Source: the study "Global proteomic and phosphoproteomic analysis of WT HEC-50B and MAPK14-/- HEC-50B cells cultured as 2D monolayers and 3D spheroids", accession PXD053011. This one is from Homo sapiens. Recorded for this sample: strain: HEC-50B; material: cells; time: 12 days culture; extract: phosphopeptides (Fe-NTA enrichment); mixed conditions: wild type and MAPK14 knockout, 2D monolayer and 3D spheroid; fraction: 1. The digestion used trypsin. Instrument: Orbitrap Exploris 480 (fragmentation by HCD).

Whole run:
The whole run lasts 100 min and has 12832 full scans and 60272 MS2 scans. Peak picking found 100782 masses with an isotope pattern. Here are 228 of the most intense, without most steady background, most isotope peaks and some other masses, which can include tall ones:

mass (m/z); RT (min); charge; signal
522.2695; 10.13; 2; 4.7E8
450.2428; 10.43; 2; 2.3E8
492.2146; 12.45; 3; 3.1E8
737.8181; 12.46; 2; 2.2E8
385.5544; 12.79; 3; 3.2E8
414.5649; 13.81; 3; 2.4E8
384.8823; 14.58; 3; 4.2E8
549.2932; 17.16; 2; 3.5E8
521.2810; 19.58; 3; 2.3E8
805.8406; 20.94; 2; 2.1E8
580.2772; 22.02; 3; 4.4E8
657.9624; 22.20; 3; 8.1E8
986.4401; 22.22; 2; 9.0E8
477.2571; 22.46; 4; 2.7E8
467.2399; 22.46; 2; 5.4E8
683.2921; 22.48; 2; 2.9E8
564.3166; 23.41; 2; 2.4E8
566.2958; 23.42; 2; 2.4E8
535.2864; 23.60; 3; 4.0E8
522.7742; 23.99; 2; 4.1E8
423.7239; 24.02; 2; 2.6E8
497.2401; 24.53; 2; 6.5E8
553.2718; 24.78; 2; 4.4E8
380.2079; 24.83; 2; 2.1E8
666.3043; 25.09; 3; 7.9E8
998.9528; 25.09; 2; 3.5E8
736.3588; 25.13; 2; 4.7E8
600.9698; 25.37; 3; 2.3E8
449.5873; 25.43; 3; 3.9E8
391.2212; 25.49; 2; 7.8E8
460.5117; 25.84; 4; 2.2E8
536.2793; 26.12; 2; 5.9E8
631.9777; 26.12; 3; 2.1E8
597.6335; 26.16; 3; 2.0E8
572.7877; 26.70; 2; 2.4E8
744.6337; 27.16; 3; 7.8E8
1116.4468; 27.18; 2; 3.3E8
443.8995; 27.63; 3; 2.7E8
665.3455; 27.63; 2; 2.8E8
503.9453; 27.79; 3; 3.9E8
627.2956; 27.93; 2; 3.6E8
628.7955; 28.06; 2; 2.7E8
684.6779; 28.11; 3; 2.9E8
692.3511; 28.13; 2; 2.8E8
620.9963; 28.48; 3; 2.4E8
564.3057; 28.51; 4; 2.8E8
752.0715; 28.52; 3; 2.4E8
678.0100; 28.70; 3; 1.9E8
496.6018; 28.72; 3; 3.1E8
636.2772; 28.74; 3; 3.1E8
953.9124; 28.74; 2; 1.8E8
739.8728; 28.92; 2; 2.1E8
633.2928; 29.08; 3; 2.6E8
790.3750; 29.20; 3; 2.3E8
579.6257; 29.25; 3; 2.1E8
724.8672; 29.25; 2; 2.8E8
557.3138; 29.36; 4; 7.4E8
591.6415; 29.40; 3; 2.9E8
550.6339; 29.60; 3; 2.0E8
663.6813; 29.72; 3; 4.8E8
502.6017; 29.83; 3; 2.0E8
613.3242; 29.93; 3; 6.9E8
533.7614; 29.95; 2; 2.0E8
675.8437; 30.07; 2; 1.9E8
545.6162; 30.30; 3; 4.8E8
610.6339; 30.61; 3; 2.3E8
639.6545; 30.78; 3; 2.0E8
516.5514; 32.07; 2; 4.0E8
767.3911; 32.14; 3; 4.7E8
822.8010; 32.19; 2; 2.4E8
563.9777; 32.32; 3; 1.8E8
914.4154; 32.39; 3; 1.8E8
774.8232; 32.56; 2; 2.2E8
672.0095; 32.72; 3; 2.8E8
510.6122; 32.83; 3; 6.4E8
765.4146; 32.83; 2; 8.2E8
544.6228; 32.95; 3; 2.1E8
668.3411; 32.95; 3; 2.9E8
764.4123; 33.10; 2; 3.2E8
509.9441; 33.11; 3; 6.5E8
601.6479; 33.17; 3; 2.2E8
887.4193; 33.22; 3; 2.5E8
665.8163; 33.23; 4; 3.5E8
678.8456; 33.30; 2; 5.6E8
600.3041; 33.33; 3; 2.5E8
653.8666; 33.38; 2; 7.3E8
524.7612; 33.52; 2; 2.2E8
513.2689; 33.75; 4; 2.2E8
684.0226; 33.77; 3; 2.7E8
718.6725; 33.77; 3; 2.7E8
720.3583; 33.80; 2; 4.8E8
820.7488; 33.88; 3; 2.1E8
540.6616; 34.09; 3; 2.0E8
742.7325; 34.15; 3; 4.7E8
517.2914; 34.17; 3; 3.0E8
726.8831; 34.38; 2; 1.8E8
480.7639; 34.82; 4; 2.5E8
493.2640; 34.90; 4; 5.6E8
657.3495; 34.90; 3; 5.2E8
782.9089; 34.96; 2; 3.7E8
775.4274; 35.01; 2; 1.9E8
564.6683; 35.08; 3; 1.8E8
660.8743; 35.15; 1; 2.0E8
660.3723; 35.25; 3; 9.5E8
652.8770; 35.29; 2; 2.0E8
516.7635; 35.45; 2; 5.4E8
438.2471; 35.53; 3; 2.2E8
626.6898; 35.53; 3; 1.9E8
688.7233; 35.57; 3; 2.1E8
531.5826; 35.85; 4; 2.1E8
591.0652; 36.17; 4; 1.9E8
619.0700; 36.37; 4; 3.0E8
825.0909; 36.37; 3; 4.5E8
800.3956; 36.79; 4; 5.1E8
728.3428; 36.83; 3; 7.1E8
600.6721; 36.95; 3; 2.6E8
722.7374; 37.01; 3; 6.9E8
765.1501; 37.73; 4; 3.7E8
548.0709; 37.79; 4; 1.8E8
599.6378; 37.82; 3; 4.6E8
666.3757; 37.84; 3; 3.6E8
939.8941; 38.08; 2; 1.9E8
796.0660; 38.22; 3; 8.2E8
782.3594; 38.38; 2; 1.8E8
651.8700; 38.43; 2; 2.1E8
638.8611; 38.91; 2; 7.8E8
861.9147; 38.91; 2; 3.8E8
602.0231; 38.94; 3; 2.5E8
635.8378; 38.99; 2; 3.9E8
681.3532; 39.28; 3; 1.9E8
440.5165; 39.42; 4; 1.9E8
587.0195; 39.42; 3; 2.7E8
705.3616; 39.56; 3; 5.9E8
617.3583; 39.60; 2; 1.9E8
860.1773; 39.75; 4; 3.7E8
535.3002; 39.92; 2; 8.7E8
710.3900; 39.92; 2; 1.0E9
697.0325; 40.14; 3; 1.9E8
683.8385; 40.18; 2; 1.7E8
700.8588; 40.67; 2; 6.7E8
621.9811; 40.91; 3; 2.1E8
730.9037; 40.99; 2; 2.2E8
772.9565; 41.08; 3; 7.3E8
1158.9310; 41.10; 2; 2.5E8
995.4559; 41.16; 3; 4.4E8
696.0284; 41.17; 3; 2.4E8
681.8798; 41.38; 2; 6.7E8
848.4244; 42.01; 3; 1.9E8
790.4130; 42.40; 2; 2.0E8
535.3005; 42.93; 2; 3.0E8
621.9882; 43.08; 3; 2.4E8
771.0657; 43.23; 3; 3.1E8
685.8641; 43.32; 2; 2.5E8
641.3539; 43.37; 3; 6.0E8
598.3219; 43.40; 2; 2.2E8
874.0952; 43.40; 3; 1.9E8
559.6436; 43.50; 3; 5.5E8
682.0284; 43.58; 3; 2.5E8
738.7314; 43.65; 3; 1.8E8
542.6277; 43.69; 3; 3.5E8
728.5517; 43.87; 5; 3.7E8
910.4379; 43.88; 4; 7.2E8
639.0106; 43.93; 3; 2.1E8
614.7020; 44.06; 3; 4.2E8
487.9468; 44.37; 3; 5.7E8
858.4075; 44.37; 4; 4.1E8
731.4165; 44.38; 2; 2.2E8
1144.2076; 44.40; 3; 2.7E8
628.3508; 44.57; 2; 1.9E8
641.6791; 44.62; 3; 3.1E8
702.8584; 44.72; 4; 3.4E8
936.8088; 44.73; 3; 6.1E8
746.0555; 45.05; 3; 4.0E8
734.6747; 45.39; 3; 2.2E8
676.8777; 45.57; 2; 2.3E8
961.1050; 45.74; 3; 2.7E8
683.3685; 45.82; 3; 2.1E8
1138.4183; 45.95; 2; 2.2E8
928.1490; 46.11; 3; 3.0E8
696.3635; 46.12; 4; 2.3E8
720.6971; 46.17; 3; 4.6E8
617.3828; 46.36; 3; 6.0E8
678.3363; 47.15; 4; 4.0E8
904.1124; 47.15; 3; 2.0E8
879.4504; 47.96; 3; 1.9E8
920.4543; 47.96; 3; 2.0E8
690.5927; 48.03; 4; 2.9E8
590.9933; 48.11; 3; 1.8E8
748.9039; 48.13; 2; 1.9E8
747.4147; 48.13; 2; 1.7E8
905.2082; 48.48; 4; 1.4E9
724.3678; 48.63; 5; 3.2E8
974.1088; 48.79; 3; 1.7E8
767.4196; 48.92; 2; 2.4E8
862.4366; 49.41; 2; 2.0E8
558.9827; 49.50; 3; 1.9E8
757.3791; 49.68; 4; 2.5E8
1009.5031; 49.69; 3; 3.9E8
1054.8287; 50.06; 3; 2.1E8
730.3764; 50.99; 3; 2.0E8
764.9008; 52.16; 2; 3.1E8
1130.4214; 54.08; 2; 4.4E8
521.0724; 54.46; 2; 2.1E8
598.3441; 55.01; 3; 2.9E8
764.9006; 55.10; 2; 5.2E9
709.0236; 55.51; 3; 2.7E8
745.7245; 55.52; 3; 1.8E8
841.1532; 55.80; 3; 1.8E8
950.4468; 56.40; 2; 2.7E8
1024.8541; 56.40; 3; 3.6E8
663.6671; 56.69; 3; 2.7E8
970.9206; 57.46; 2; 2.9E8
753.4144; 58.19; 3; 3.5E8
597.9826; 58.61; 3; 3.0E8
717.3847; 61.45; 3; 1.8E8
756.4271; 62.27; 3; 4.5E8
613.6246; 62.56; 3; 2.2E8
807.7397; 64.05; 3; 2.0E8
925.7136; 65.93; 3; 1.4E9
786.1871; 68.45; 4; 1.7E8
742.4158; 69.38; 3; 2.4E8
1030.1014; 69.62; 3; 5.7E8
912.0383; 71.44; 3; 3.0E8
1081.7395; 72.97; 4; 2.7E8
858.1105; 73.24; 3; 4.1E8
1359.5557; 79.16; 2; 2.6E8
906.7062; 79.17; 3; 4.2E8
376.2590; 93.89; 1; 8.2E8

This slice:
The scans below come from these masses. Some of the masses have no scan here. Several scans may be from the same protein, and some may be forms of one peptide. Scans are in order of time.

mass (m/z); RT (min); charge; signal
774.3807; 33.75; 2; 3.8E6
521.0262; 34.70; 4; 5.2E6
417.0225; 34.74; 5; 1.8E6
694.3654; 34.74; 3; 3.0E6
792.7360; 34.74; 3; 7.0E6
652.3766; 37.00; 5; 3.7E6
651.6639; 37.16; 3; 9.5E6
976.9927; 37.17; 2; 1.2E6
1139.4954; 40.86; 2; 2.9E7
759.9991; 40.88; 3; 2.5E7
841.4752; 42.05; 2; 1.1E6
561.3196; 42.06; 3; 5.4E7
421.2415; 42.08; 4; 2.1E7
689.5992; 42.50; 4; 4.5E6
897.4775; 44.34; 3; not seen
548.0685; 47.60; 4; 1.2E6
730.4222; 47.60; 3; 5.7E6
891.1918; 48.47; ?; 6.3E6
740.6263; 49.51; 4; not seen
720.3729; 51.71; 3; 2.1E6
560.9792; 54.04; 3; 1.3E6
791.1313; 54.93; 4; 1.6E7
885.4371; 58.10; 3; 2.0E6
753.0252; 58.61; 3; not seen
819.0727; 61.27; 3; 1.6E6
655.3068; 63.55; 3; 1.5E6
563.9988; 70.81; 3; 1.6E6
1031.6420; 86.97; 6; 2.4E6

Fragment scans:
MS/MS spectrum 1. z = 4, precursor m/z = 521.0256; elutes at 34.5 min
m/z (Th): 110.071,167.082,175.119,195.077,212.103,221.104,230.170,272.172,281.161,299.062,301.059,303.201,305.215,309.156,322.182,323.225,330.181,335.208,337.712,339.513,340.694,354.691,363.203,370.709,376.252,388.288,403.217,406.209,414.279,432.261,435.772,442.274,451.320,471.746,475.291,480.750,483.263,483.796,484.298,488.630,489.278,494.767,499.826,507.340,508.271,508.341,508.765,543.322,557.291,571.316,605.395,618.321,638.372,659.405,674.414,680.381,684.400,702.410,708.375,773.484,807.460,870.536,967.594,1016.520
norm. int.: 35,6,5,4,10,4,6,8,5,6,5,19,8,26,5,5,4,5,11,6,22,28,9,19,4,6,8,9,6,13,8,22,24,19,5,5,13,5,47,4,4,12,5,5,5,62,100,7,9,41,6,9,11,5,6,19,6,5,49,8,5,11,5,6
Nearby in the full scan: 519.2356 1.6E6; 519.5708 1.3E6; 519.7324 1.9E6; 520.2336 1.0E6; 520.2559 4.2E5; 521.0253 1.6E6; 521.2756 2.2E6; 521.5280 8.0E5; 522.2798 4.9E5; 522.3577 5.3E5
Ranking:
1) [TMTpro]-HEHPPNPPVS[Phospho]PGK[TMTpro] - firm
Interpreted peaks: b6 2+ 508.765; y2 508.341; b3 708.375; y7-H3PO4 2+ 484.298; b2 571.316; immonium H 110.071; b3 2+ 354.691; int(PPN) 309.156; y1 451.320; b1 442.274; a3 680.381; y3 2+ 303.201; y6-H3PO4 870.536; y10-H3PO4 2+ 638.372; y4-H3PO4 2+ 337.712; int(PN) 212.103; b7 2+ 557.291; int(PPNP) 406.209; b4 2+ 403.217; y5-H3PO4 773.484; whole tag 305.215; y6-H3PO4 2+ 435.772; a2 543.322; b6 3+ 339.513; a1 414.279; b6 1016.520; y4-H3PO4 674.414; y3 605.395; y7-H3PO4 967.594

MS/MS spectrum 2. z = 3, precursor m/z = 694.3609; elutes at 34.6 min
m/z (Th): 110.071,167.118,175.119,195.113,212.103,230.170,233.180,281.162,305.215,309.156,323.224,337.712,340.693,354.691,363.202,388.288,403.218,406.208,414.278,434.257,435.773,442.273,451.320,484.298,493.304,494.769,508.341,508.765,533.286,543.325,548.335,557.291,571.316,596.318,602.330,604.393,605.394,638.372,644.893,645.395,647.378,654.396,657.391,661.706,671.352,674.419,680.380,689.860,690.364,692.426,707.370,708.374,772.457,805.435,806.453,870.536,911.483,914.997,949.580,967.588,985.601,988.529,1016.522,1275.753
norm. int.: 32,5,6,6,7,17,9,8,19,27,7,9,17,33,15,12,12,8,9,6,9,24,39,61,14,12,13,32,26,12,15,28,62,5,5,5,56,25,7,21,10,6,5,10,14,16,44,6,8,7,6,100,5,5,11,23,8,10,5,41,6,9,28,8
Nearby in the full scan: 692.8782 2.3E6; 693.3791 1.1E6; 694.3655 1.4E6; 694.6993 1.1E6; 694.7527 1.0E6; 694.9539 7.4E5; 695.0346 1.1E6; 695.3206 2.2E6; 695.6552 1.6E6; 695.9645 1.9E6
Same neutral mass as scan 1, at another charge and at about the same time. Recurring here: that scan's b3 2+, b4 2+, b6, b6 2+, b7 2+, y1, y2 and y3.
Ranking:
1) [TMTpro]-HEHPPNPPVS[Phospho]PGK[TMTpro] - good
Interpreted peaks: b3 708.374; b2 571.316; y7-H3PO4 2+ 484.298; y3 605.394; a3 680.380; y7-H3PO4 967.588; y1 451.320; b3 2+ 354.691; b6 2+ 508.765; immonium H 110.071; b6 1016.522; b7 2+ 557.291; int(PPN) 309.156; y7 2+ 533.286; y10-H3PO4 2+ 638.372; b1 442.273; y6-H3PO4 870.536; whole tag 305.215; y4-H3PO4 674.419; y2 508.341; a2 543.325; b4 2+ 403.218; precursor-H3PO4 3+ 661.706; y4-H3PO4 2+ 337.712; y6-H3PO4 2+ 435.773; a6 988.529; a1 414.278; b3-H2O 690.364; int(PPNP) 406.208; int(PN) 212.103; b10-H3PO4 2+ 689.860; int(PP) 195.113; int(PPNPPV) 602.330; int(PP-CO) 167.118; b4 805.435

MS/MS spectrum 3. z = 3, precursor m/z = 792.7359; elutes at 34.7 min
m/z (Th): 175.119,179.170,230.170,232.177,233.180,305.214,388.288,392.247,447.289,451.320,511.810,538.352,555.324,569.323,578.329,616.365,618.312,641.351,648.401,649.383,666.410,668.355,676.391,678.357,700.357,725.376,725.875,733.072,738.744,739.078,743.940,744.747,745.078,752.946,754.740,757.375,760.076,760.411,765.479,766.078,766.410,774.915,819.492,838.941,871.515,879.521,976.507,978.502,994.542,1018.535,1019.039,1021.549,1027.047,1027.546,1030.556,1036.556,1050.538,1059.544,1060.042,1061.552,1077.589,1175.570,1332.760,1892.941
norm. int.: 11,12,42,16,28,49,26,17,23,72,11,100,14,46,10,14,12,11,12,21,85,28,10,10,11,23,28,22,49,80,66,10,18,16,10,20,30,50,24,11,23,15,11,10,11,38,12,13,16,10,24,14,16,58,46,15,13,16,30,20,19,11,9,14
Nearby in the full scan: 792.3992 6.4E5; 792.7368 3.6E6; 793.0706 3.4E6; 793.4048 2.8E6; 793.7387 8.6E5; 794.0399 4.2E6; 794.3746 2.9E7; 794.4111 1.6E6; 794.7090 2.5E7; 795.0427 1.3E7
Ranking:
1) [TMTpro]-SK[TMTpro]S[Phospho]EDM[Oxidation]DNVQSK[TMTpro] - good
Interpreted peaks: y2 538.352; y3 666.410; y1 451.320; precursor-H3PO4 3+ M+1 760.411; whole tag 305.214; b5-H3PO4 2+ 569.323; y5 879.521; precursor-H3PO4 3+ 760.076; y4 765.479; b3-H3PO4 2+ 447.289; y3-NH3 649.383; b8-H3PO4 2+ 757.375; y7-CH4SO 1077.589; b1 392.247; y6 994.542; y3-H2O 648.401; b5 2+ 618.312; b4-H3PO4 2+ 511.810; b7-H3PO4 2+ 700.357

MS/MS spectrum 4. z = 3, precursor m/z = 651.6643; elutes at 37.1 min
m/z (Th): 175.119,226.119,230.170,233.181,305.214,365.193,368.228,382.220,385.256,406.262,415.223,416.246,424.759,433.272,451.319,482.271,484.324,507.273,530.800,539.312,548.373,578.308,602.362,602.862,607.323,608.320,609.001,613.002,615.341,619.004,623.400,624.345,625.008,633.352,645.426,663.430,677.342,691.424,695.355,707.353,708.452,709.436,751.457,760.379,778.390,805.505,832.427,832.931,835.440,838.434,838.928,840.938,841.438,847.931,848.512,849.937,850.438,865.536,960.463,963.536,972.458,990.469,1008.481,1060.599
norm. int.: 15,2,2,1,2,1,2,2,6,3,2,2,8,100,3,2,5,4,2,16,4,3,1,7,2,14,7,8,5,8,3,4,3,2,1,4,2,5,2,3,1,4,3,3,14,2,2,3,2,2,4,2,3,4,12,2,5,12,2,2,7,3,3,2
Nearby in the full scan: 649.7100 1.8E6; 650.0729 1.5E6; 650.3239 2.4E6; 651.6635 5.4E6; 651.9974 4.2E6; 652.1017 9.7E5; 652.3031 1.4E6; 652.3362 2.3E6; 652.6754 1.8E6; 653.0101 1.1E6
Ranking:
1) [TMTpro]-TSDST[Phospho]PDPQRVPLR - firm
Interpreted peaks: y7 2+ 433.272; y9 2+ 539.312; y1 175.119; b3 608.320; b5-H3PO4 778.390; y7-NH3 848.512; y7 865.536; precursor-H3PO4 3+ 619.004; y7-NH3 2+ 424.759; y3 385.256; int(PQRVPL) 691.424; y4 484.324; y11-H3PO4 2+ 624.345; y5-NH3 623.400; y6-NH3 751.457; b1 406.262; b7-H3PO4 990.469; whole tag 305.214; b4-H2O 677.342; y3-NH3 368.228; b4 695.355; y8-NH3 963.536; y8-NH3 2+ 482.271; int(PQR) 382.220; int(PQ) 226.119; y9-NH3 2+ 530.800

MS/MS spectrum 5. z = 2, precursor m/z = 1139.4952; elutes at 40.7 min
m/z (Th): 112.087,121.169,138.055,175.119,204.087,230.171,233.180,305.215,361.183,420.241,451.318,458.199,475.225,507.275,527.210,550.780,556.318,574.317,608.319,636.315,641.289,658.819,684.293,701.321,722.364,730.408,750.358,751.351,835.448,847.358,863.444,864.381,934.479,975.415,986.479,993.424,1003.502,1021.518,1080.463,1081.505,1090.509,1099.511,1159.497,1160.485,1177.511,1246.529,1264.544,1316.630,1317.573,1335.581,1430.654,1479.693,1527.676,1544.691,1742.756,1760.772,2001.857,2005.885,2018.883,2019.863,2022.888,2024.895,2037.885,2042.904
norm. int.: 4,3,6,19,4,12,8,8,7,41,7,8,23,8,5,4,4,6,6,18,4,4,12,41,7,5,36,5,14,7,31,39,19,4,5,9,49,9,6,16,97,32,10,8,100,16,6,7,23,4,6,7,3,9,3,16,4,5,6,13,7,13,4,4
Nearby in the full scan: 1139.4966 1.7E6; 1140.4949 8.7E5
Ranking:
1) [TMTpro]-DSENLAS[Phospho]PSEYPENGER - firm
Interpreted peaks: y10 1177.511; precursor-H3PO4 2+ 1090.509; b7-H3PO4 1003.502; y6 701.321; b1 420.241; y7 864.381; b4 750.358; b5 863.444; y12-H3PO4 1317.573; y4 475.225; y1 175.119; b6 934.479; b3 636.315; y11-H3PO4 1246.529; y16-H3PO4 1760.772; a5 835.448; y6-NH3 684.293; y10-H2O 1159.497; y8 993.424; y14-H3PO4 1544.691; b2 507.275; whole tag 305.215; y10-NH3 1160.485; y4-NH3 458.199; y3 361.183; b10-H3PO4 1316.630; b11-H3PO4 1479.693; y7-NH3 847.358; a4 722.364; a3 608.319; y13-H3PO4 1430.654; y9 1080.463; b16-H3PO4 2005.885; int(PENGE) 527.210; immonium R-NH3 112.087; y8-H2O 975.415

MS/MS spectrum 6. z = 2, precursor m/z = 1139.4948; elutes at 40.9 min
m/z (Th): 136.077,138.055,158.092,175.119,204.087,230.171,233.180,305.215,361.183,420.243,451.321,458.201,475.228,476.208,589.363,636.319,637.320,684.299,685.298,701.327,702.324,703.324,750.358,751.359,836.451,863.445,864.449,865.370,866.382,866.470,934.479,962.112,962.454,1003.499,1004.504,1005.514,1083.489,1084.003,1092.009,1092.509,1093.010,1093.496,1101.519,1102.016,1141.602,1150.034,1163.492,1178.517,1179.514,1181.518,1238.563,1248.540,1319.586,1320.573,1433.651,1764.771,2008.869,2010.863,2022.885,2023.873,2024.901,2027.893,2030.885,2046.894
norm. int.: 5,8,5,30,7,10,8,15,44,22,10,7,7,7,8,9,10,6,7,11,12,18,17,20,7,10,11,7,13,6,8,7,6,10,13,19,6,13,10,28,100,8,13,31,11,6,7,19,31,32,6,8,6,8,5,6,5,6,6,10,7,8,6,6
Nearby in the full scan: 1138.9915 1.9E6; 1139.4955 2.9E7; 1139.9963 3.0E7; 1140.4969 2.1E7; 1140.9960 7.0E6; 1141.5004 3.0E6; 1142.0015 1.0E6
The same precursor as scan 5 and at about the same time. The peaks in common include scan 5's b3, b4, b5, b6, y1, y3, y4 and y6.
Ranking:
1) [TMTpro]-DSENLAS[Phospho]PSEYPENGER - fair
2) [TMTpro]-DSENLASPS[Phospho]EYPENGER - speculative
Too few site-determining ions to place the modification firmly.
Interpreted peaks, taking the likeliest candidate: y3 361.183; b8-NH3 1181.518; y1 175.119; b1 420.243; b4 750.358; whole tag 305.215; y6 701.327; b5 M+1 864.449; b5 863.445; b7-H3PO4 1003.499; b3 636.319; b6 934.479; y4-NH3 458.201; y4 475.228; y6-NH3 684.299; y1-NH3 158.092; immonium Y 136.077

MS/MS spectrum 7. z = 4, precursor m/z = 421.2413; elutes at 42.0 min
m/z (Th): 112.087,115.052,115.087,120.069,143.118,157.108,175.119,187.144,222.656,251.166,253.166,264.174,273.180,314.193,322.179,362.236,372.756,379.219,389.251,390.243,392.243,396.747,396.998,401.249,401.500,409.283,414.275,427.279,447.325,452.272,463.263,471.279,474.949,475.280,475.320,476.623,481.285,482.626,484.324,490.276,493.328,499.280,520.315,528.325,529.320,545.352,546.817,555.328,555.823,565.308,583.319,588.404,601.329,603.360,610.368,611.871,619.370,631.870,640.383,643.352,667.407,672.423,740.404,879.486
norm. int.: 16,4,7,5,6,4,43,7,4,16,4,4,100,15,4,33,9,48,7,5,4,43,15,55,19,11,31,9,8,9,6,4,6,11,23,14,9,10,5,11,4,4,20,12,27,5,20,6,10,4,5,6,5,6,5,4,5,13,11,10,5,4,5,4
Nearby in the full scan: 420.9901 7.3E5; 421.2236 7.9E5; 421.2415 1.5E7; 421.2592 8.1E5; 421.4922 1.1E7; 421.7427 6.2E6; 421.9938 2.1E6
Ranking:
1) [TMTpro]-GILRT[Phospho]PDTIRR - firm
Interpreted peaks: y4 2+ 273.180; y6 2+ 379.219; y1 175.119; precursor-H3PO4 4+ 396.747; b1 362.236; b5-H3PO4 2+ 414.275; b2 475.320; b7-H3PO4 2+ 520.315; immonium R-NH3 112.087; precursor-H3PO4 4+ M+1 396.998; y2-NH3 314.193; y4-NH3 528.325; y5-NH3 643.352; y3-NH3 427.279; b4 2+ 372.756; a2 447.325; b3 588.404; y9-H3PO4 2+ 555.328; b5 2+ 463.263; int(PDTIR) 583.319; y4 545.352; y6-NH3 740.404; y3 2+ 222.656; y10-H3PO4 2+ 611.871; y4-H2O 2+ 264.174; y1-H2O 157.108; y5-NH3 2+ 322.179

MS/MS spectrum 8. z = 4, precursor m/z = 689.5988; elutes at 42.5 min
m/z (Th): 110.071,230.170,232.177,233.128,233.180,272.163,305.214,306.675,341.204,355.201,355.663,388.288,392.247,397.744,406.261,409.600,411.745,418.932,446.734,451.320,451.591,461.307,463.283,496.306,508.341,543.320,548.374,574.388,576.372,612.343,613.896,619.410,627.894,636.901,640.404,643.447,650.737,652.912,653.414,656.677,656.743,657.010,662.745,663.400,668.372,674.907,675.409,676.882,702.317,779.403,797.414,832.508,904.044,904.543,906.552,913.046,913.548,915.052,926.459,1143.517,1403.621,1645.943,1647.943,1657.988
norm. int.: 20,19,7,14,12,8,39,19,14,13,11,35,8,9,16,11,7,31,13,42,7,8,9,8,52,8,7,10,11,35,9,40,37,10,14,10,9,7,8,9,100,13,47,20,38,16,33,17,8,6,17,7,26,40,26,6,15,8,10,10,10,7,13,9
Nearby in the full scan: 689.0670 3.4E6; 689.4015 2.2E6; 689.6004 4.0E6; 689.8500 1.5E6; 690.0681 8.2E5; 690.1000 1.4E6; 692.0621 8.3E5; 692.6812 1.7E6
Ranking:
1) [TMTpro]-THS[Phospho]PLK[TMTpro]PYGC[Carbamidomethyl]EEC[Carbamidomethyl]GK[TMTpro] - firm
Interpreted peaks: y2 508.341; y1 451.320; whole tag 305.214; y3 668.372; b6-H3PO4 2+ 627.894; b3-H3PO4 612.343; immonium H 110.071; b3-H3PO4 2+ 306.675; b6 2+ 676.882; y4 797.414; b1 406.261; b4-H3PO4 2+ 355.201; b3 2+ 355.663; y7 1143.517; y5 926.459; int(PLK[TMTpro]) 643.447; y9 1403.621; b2 543.320; b2 2+ 272.163; y9 2+ 702.317; b5-H3PO4 2+ 411.745; b6 3+ 451.591; y4-H2O 779.403

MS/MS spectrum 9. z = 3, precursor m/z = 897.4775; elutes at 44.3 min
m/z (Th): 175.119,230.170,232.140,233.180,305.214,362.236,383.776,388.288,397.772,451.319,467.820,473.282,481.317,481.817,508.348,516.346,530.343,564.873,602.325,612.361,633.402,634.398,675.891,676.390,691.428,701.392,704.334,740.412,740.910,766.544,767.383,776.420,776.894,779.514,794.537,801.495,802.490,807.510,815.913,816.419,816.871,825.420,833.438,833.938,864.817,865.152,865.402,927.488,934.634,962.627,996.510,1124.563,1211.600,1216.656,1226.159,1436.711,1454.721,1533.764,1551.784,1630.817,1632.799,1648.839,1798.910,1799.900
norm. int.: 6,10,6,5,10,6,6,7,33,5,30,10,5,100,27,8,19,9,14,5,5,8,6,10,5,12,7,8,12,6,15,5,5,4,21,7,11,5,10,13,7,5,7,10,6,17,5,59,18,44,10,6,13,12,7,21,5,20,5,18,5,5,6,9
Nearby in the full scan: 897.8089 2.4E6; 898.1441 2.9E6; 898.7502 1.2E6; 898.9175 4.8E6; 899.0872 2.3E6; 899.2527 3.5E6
Ranking:
1) [TMTpro]-GK[TMTpro]PAPPPQSQS[Phospho]PEVEQLGR - firm
Interpreted peaks: b4 2+ 481.817; y8 927.488; b4 962.627; b2 2+ 397.772; b2 794.537; y13-H3PO4 1436.711; y14-H3PO4 1533.764; b5 2+ 530.343; y15-H3PO4 1630.817; a4 934.634; precursor-H3PO4 3+ M+1 865.152; y14-H3PO4 2+ 767.383; y5 602.325; y15-H3PO4 2+ M+1 816.419; y11-H3PO4 1211.600; y6 701.392; y4 473.282; y9-H3PO4 996.510; whole tag 305.214; y15-H3PO4 2+ 815.913; y17-H3PO4 M+1 1799.900; y17-H3PO4 1798.910; y1 175.119; precursor-H3PO4 3+ 864.817; y10-H3PO4 1124.563; a2 766.544; b1 362.236; y2 232.140; b8 2+ 691.428

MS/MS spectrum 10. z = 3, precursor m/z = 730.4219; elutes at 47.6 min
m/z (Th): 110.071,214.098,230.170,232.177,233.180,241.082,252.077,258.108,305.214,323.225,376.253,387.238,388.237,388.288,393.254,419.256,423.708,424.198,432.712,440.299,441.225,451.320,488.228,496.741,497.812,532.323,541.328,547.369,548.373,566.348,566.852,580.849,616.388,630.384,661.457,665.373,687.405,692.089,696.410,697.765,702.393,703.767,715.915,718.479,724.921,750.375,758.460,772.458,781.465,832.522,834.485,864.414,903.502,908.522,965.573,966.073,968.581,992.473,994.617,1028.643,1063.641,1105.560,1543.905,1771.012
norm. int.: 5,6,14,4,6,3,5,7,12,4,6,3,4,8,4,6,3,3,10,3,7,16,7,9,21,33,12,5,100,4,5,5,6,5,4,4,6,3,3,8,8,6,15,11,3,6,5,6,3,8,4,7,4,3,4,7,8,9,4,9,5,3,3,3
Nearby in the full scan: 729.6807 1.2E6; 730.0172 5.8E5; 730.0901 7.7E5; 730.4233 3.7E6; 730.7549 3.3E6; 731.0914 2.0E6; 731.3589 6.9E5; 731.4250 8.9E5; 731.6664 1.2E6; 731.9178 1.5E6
Ranking:
1) [TMTpro]-AK[TMTpro]ADS[Phospho]PVNGLPK[TMTpro] - firm
Interpreted peaks: y2 548.373; b5-H3PO4 2+ 532.323; b4 2+ 497.812; y1 451.320; b9-H3PO4 2+ 715.915; whole tag 305.214; y4 718.479; y7 1028.643; precursor-H3PO4 3+ 697.765; y5 832.522; b1 376.253; b8-H3PO4 2+ 687.405; b10-H3PO4 2+ 772.458; b5-H3PO4 1063.641; b7-H3PO4 2+ 630.384; b6-H3PO4 2+ 580.849; b4 994.617; y3 661.457; b10-H3PO4 1543.905; b3 2+ 440.299

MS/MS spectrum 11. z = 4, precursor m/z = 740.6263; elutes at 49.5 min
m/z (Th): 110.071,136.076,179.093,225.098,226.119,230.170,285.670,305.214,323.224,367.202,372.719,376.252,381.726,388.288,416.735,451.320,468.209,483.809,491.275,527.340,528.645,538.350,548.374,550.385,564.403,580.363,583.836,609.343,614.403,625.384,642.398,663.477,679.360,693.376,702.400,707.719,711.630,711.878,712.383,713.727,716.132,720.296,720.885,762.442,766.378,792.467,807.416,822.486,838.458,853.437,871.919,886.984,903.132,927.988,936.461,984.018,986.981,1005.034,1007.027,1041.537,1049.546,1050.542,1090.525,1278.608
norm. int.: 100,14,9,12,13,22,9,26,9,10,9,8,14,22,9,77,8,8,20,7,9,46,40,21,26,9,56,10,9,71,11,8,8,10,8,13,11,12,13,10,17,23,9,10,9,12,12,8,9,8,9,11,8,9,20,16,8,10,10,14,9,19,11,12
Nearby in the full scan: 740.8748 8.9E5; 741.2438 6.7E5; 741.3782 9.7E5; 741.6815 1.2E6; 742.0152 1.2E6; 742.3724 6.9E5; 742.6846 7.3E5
Ranking:
1) [TMTpro]-ADTSQEIC[Carbamidomethyl]S[Phospho]PRLPISASHSSK[TMTpro] - firm
Interpreted peaks: immonium H 110.071; y1 451.320; y3 625.384; y2 538.350; whole tag 305.214; b2 491.275; b6 936.461; b17-H3PO4 2+ 1050.542; precursor-H3PO4 4+ 716.132; y4 2+ 381.726; int(SH) 225.098; y12 2+ 792.467; b5 807.416; b9-H3PO4 1278.608; b17-H2O 2+ 1090.525; b16-H3PO4 2+ 1007.027; y4 762.442; y9 2+ 609.343; y4-H2O 2+ 372.719; b11-H3PO4 2+ 766.378; b7 1049.546; y12 3+ 528.645; b12 2+ 871.919; b14-H3PO4 2+ 927.988; b4 679.360; b1 376.252

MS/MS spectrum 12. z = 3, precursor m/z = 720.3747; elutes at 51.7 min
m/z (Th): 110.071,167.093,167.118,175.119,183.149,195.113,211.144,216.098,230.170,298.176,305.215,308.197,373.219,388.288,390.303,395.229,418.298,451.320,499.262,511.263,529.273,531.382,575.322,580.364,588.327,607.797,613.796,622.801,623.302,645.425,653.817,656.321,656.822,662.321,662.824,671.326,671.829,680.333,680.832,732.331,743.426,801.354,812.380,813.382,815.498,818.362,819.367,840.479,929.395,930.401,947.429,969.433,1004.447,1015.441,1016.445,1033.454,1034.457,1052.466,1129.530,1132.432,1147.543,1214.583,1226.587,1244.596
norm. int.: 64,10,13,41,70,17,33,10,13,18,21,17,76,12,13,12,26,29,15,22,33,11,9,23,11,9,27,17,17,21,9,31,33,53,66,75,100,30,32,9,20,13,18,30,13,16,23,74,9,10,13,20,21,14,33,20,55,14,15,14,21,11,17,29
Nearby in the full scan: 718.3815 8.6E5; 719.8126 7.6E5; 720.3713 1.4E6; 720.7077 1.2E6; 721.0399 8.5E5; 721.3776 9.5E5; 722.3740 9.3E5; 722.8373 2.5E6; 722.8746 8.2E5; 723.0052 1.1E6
Ranking:
1) [TMTpro]-ILNTS[Phospho]PDGHPYEK[TMTpro] - fair
2) [TMTpro]-ILNT[Phospho]SPDGHPYEK[TMTpro] - speculative
Too few site-determining ions to place the modification firmly.
Interpreted peaks, taking the likeliest candidate: y4 840.479; immonium H 110.071; y1 451.320; b1 418.298; y2 580.364; b3 645.425; whole tag 305.215; y3 743.426; b5-H3PO4 815.498; a1 390.303; b2 531.382

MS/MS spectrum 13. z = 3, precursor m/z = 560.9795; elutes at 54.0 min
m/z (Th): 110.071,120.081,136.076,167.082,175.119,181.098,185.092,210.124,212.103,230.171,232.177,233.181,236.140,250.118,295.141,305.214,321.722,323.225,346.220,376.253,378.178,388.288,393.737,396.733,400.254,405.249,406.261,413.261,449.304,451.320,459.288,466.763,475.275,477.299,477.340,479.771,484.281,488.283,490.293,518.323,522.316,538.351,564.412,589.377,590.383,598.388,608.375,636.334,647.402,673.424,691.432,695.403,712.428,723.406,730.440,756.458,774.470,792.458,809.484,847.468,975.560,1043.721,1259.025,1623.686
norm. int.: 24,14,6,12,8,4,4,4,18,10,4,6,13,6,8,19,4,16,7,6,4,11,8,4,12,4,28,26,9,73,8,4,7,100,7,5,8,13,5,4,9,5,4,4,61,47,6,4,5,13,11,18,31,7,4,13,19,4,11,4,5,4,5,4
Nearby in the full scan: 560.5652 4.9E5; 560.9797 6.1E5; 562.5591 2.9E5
Ranking:
1) [TMTpro]-TAITT[Phospho]PNFK[TMTpro] - firm
Interpreted peaks: b2 477.299; y1 451.320; b3 590.383; y2 598.388; y3 712.428; b1 406.261; b5-H3PO4 774.470; whole tag 305.214; y3-NH3 695.403; int(PN) 212.103; immonium F 120.081; b4-H2O 673.424; b4 691.432; y4 809.484; a2 449.304; b2-H2O 459.288; y4 2+ 405.249; y4-NH3 2+ 396.733; y4-NH3 792.458

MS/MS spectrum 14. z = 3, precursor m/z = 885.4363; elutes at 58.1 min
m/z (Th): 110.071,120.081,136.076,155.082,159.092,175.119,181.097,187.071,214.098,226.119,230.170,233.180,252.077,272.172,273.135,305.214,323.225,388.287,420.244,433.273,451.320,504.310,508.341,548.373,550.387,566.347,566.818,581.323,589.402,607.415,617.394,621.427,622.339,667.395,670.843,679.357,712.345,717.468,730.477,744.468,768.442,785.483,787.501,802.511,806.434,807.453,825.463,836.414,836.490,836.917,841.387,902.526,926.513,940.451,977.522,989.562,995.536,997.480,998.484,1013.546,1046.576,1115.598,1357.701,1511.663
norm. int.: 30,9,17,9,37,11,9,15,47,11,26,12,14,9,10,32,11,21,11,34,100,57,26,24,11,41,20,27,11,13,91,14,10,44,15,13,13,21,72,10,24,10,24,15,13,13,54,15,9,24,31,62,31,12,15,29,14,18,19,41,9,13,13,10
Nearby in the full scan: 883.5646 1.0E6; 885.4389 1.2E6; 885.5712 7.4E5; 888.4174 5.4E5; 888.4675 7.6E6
Ranking:
1) [TMTpro]-QALLGDSGS[Phospho]QNWSTGTTDK[TMTpro] - firm
Interpreted peaks: y1 451.320; b3 617.394; b4 730.477; b6 902.526; b2 504.310; y5 825.463; y3 667.395; y2 566.347; y7 1013.546; immonium W 159.092; b1 433.273; whole tag 305.214; y6 926.513; b7 989.562; b5 787.501; y4 768.442; y7-H2O 995.536; y5-H2O 807.453; b9-H3PO4 1115.598; b11-H3PO4 1357.701; a3 589.402; b8 1046.576

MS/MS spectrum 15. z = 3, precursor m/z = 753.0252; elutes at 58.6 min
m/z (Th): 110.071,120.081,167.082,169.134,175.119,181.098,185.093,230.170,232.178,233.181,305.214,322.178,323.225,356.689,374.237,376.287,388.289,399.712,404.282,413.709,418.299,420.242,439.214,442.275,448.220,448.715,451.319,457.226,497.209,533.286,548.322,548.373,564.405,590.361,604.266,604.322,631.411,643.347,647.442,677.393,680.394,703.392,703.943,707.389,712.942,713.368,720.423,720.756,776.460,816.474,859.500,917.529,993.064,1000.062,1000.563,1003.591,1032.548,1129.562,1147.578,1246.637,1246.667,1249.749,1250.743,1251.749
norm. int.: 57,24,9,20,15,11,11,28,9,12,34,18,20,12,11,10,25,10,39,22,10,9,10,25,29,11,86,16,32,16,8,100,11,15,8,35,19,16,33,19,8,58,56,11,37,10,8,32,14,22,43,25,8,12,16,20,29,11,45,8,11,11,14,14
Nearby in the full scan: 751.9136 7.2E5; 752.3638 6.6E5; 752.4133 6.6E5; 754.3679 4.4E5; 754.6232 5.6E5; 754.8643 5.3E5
Ranking:
1) [TMTpro]-HSNS[Phospho]NSVDDTIVALNMR - firm
Interpreted peaks: y6 703.392; immonium H 110.071; y10 1147.578; y5 604.322; whole tag 305.214; b6-H2O 2+ 497.209; y9 1032.548; b1 442.275; y8 917.529; b5-H3PO4 2+ 413.709; y7 816.474; b3 2+ 322.178; b3 643.347; b6-H3PO4 2+ 457.226; y4 533.286; y1 175.119; b4-H3PO4 2+ 356.689; y10-H2O 1129.562; y11 1246.637

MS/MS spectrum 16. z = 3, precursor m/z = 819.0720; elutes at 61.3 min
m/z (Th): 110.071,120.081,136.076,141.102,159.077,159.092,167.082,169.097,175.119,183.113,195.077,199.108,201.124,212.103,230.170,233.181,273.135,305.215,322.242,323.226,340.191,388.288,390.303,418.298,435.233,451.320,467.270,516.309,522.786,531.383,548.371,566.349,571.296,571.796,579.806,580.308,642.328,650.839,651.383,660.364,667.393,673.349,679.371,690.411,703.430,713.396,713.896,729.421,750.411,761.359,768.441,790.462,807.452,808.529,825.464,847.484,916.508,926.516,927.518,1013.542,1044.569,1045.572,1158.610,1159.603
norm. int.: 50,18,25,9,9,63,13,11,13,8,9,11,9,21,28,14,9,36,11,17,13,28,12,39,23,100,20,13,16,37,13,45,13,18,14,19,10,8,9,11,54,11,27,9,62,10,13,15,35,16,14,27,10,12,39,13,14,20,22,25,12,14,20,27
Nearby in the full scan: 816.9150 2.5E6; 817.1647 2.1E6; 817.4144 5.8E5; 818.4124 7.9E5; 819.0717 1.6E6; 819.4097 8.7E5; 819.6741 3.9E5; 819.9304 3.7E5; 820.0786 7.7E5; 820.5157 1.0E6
Against scan 14, the neutral mass is about 199.09 Da lighter. Shared peaks include that scan's y1, y2, y3, y4, y5, y6 and y7. Shifted by that mass: scan 14's b3 to 418.298 (b1 here), b4 to 531.383 (b2 here), b6 to 703.430 (b4 here), b7 to 790.462 (b5 here), b8 to 847.484 (b6 here).
Ranking:
1) [TMTpro]-LLGDSGS[Phospho]QNWSTGTTDK[TMTpro] - firm
Interpreted peaks: y1 451.320; immonium W 159.092; b4 703.430; y3 667.393; y2 566.349; b1 418.298; y5 825.464; b2 531.383; whole tag 305.215; b5 790.462; y7 1013.542; y6 M+1 927.518; b9-H3PO4 1158.610; y6 926.516; b8-H3PO4 M+1 1045.572; y4 768.441; b7-H3PO4 916.508; b6 847.484; b8-H3PO4 1044.569; a1 390.303; y5-H2O 807.452; int(TG) 159.077

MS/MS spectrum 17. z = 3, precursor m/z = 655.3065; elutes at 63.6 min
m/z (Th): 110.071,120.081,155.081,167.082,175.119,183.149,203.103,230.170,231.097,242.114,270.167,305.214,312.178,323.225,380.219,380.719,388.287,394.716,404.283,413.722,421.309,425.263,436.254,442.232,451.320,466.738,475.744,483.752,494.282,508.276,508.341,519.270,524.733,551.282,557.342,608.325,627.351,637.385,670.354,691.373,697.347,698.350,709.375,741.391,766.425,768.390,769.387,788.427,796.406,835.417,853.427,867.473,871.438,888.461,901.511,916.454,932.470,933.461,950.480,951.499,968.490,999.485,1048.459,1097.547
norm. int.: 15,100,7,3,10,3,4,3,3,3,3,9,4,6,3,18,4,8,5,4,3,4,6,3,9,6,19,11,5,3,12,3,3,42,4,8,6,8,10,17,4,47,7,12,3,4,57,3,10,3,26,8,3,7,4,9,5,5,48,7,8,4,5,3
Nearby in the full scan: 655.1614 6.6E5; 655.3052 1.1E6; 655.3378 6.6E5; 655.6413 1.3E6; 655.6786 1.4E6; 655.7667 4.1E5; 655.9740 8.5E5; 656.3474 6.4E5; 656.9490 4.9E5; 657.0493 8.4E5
Ranking:
1) [TMTpro]-MDFAFPGSTNS[Phospho]LHR - firm
Interpreted peaks: immonium F 120.081; b4 769.387; y9-H3PO4 950.480; b3 698.350; b2 551.282; y8-H3PO4 853.427; y9-H3PO4 2+ 475.744; immonium H 110.071; a4 741.391; a3 670.354; y1 175.119; y7-H3PO4 796.406; b5 916.454; whole tag 305.214; y5-H3PO4 608.325; a5 888.461; int(PG) 155.081; y6-H3PO4 709.375; b1 436.254; y9 1048.459; y4-H3PO4 494.282; y2 312.178; y3 425.263; int(PGS) 242.114; y9 2+ 524.733; y10-H3PO4 1097.547

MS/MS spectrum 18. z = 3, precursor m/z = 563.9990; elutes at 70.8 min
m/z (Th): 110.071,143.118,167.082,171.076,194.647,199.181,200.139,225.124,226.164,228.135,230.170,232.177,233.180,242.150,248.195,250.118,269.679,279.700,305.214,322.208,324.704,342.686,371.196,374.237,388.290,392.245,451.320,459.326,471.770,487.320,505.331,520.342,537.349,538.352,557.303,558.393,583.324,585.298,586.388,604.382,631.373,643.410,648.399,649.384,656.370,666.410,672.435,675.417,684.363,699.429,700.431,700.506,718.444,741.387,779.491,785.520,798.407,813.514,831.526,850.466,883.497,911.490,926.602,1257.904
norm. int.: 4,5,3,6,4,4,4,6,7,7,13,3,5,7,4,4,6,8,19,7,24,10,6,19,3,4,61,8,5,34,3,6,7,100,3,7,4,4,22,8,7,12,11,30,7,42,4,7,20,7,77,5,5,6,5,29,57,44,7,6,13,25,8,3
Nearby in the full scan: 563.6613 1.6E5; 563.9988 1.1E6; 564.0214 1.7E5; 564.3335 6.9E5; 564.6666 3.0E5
Ranking:
1) [TMTpro]-S[Phospho]LVGGLLQSK[TMTpro] - firm
Interpreted peaks: y2 538.352; b5-H3PO4 700.431; y1 451.320; b5 798.407; b6-H3PO4 813.514; y3 666.410; b2-H3PO4 487.320; y3-NH3 649.384; b6 911.490; y3-H2O 2+ 324.704; b3-H3PO4 586.388; b3 684.363; whole tag 305.214; a6 883.497; b4-H3PO4 643.410; y3-H2O 648.399; b7-H3PO4 926.602; int(LQ) 242.150; int(GGL) 228.135; y1 2+ 226.164; a3 656.370; y2-H2O 520.342; b4 741.387; y2 2+ 269.679; y4 779.491; b2 585.298; a2 557.303

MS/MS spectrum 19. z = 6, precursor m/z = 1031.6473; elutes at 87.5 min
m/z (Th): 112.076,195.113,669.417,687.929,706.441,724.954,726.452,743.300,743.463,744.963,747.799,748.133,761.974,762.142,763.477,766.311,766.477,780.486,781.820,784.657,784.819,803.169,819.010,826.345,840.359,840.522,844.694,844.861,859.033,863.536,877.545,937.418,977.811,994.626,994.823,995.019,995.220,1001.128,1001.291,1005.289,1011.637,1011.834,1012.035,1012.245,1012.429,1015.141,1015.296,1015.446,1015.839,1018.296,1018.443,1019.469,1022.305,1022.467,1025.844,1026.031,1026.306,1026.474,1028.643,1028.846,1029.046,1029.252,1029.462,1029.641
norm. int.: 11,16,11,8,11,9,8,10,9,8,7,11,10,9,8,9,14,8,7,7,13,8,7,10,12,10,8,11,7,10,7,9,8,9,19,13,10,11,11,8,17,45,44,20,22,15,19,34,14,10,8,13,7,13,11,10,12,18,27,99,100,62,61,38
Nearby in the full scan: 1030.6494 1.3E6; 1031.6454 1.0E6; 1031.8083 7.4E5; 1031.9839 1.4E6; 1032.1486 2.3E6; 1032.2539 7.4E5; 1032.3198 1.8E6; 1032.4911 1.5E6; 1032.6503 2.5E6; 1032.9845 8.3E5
Ranking: unidentified

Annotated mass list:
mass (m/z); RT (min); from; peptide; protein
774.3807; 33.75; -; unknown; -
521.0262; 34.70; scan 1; [TMTpro]-HEHPPNPPVS[Phospho]PGK[TMTpro]; ATF7IP
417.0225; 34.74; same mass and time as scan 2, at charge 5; [TMTpro]-HEHPPNPPVS[Phospho]PGK[TMTpro]; ATF7IP
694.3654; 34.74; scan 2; [TMTpro]-HEHPPNPPVS[Phospho]PGK[TMTpro]; ATF7IP
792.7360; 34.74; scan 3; [TMTpro]-SK[TMTpro]S[Phospho]EDM[Oxidation]DNVQSK[TMTpro]; ATF7IP
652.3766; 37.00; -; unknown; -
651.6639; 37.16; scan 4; [TMTpro]-TSDST[Phospho]PDPQRVPLR; NUP98
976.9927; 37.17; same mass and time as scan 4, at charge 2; [TMTpro]-TSDST[Phospho]PDPQRVPLR; NUP98
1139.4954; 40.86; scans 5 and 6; [TMTpro]-DSENLAS[Phospho]PSEYPENGER; NUP98
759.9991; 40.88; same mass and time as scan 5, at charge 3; [TMTpro]-DSENLAS[Phospho]PSEYPENGER; NUP98
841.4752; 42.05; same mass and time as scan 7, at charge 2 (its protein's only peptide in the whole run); [TMTpro]-GILRT[Phospho]PDTIRR; CLTC (rests on one peptide)
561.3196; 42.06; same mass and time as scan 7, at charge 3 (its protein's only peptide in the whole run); [TMTpro]-GILRT[Phospho]PDTIRR; CLTC (rests on one peptide)
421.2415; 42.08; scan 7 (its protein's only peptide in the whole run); [TMTpro]-GILRT[Phospho]PDTIRR; CLTC (rests on one peptide)
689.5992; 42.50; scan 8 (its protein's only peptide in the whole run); [TMTpro]-THS[Phospho]PLK[TMTpro]PYGC[Carbamidomethyl]EEC[Carbamidomethyl]GK[TMTpro]; ZBTB17 (rests on one peptide)
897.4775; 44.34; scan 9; [TMTpro]-GK[TMTpro]PAPPPQSQS[Phospho]PEVEQLGR; NUP98
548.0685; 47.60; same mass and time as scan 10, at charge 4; [TMTpro]-AK[TMTpro]ADS[Phospho]PVNGLPK[TMTpro]; CCNL2
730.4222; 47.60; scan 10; [TMTpro]-AK[TMTpro]ADS[Phospho]PVNGLPK[TMTpro]; CCNL2
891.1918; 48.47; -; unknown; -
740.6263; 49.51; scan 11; [TMTpro]-ADTSQEIC[Carbamidomethyl]S[Phospho]PRLPISASHSSK[TMTpro]; NUP98
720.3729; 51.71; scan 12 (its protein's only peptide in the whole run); [TMTpro]-ILNTS[Phospho]PDGHPYEK[TMTpro] (site uncertain); ZNF239 (rests on one peptide)
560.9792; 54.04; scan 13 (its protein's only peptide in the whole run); [TMTpro]-TAITT[Phospho]PNFK[TMTpro]; NUSAP1 (rests on one peptide)
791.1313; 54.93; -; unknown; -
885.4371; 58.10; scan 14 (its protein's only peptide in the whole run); [TMTpro]-QALLGDSGS[Phospho]QNWSTGTTDK[TMTpro]; STX6 (rests on one peptide)
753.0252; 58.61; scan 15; [TMTpro]-HSNS[Phospho]NSVDDTIVALNMR; NUP98
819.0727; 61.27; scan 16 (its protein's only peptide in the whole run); [TMTpro]-LLGDSGS[Phospho]QNWSTGTTDK[TMTpro]; STX6 (rests on one peptide)
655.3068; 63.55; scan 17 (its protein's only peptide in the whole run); [TMTpro]-MDFAFPGSTNS[Phospho]LHR; ITGB4 (rests on one peptide)
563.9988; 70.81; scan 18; [TMTpro]-S[Phospho]LVGGLLQSK[TMTpro]; NUP98
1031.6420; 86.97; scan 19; unknown; -

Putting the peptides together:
- Scans 1, 2 and 3: 2 peptides of Activating transcription factor 7-interacting protein 1 (ATF7IP, Q6VMQ6). These scans cover residues 557-568 and 664-676 of its 1270 residues.
- Scans 4, 5, 6, 9, 11, 15 and 18: 6 peptides of Nuclear pore complex protein Nup98-Nup96 (NUP98, P52948). These scans cover residues 617-633, 678-694, 924-942, 1020-1040, 1043-1052 and 1768-1781 of its 1817 residues.
- Scans 14 and 16: 2 peptides of Syntaxin-6 (STX6, O43752). These scans cover residues 121-139 of its 255 residues.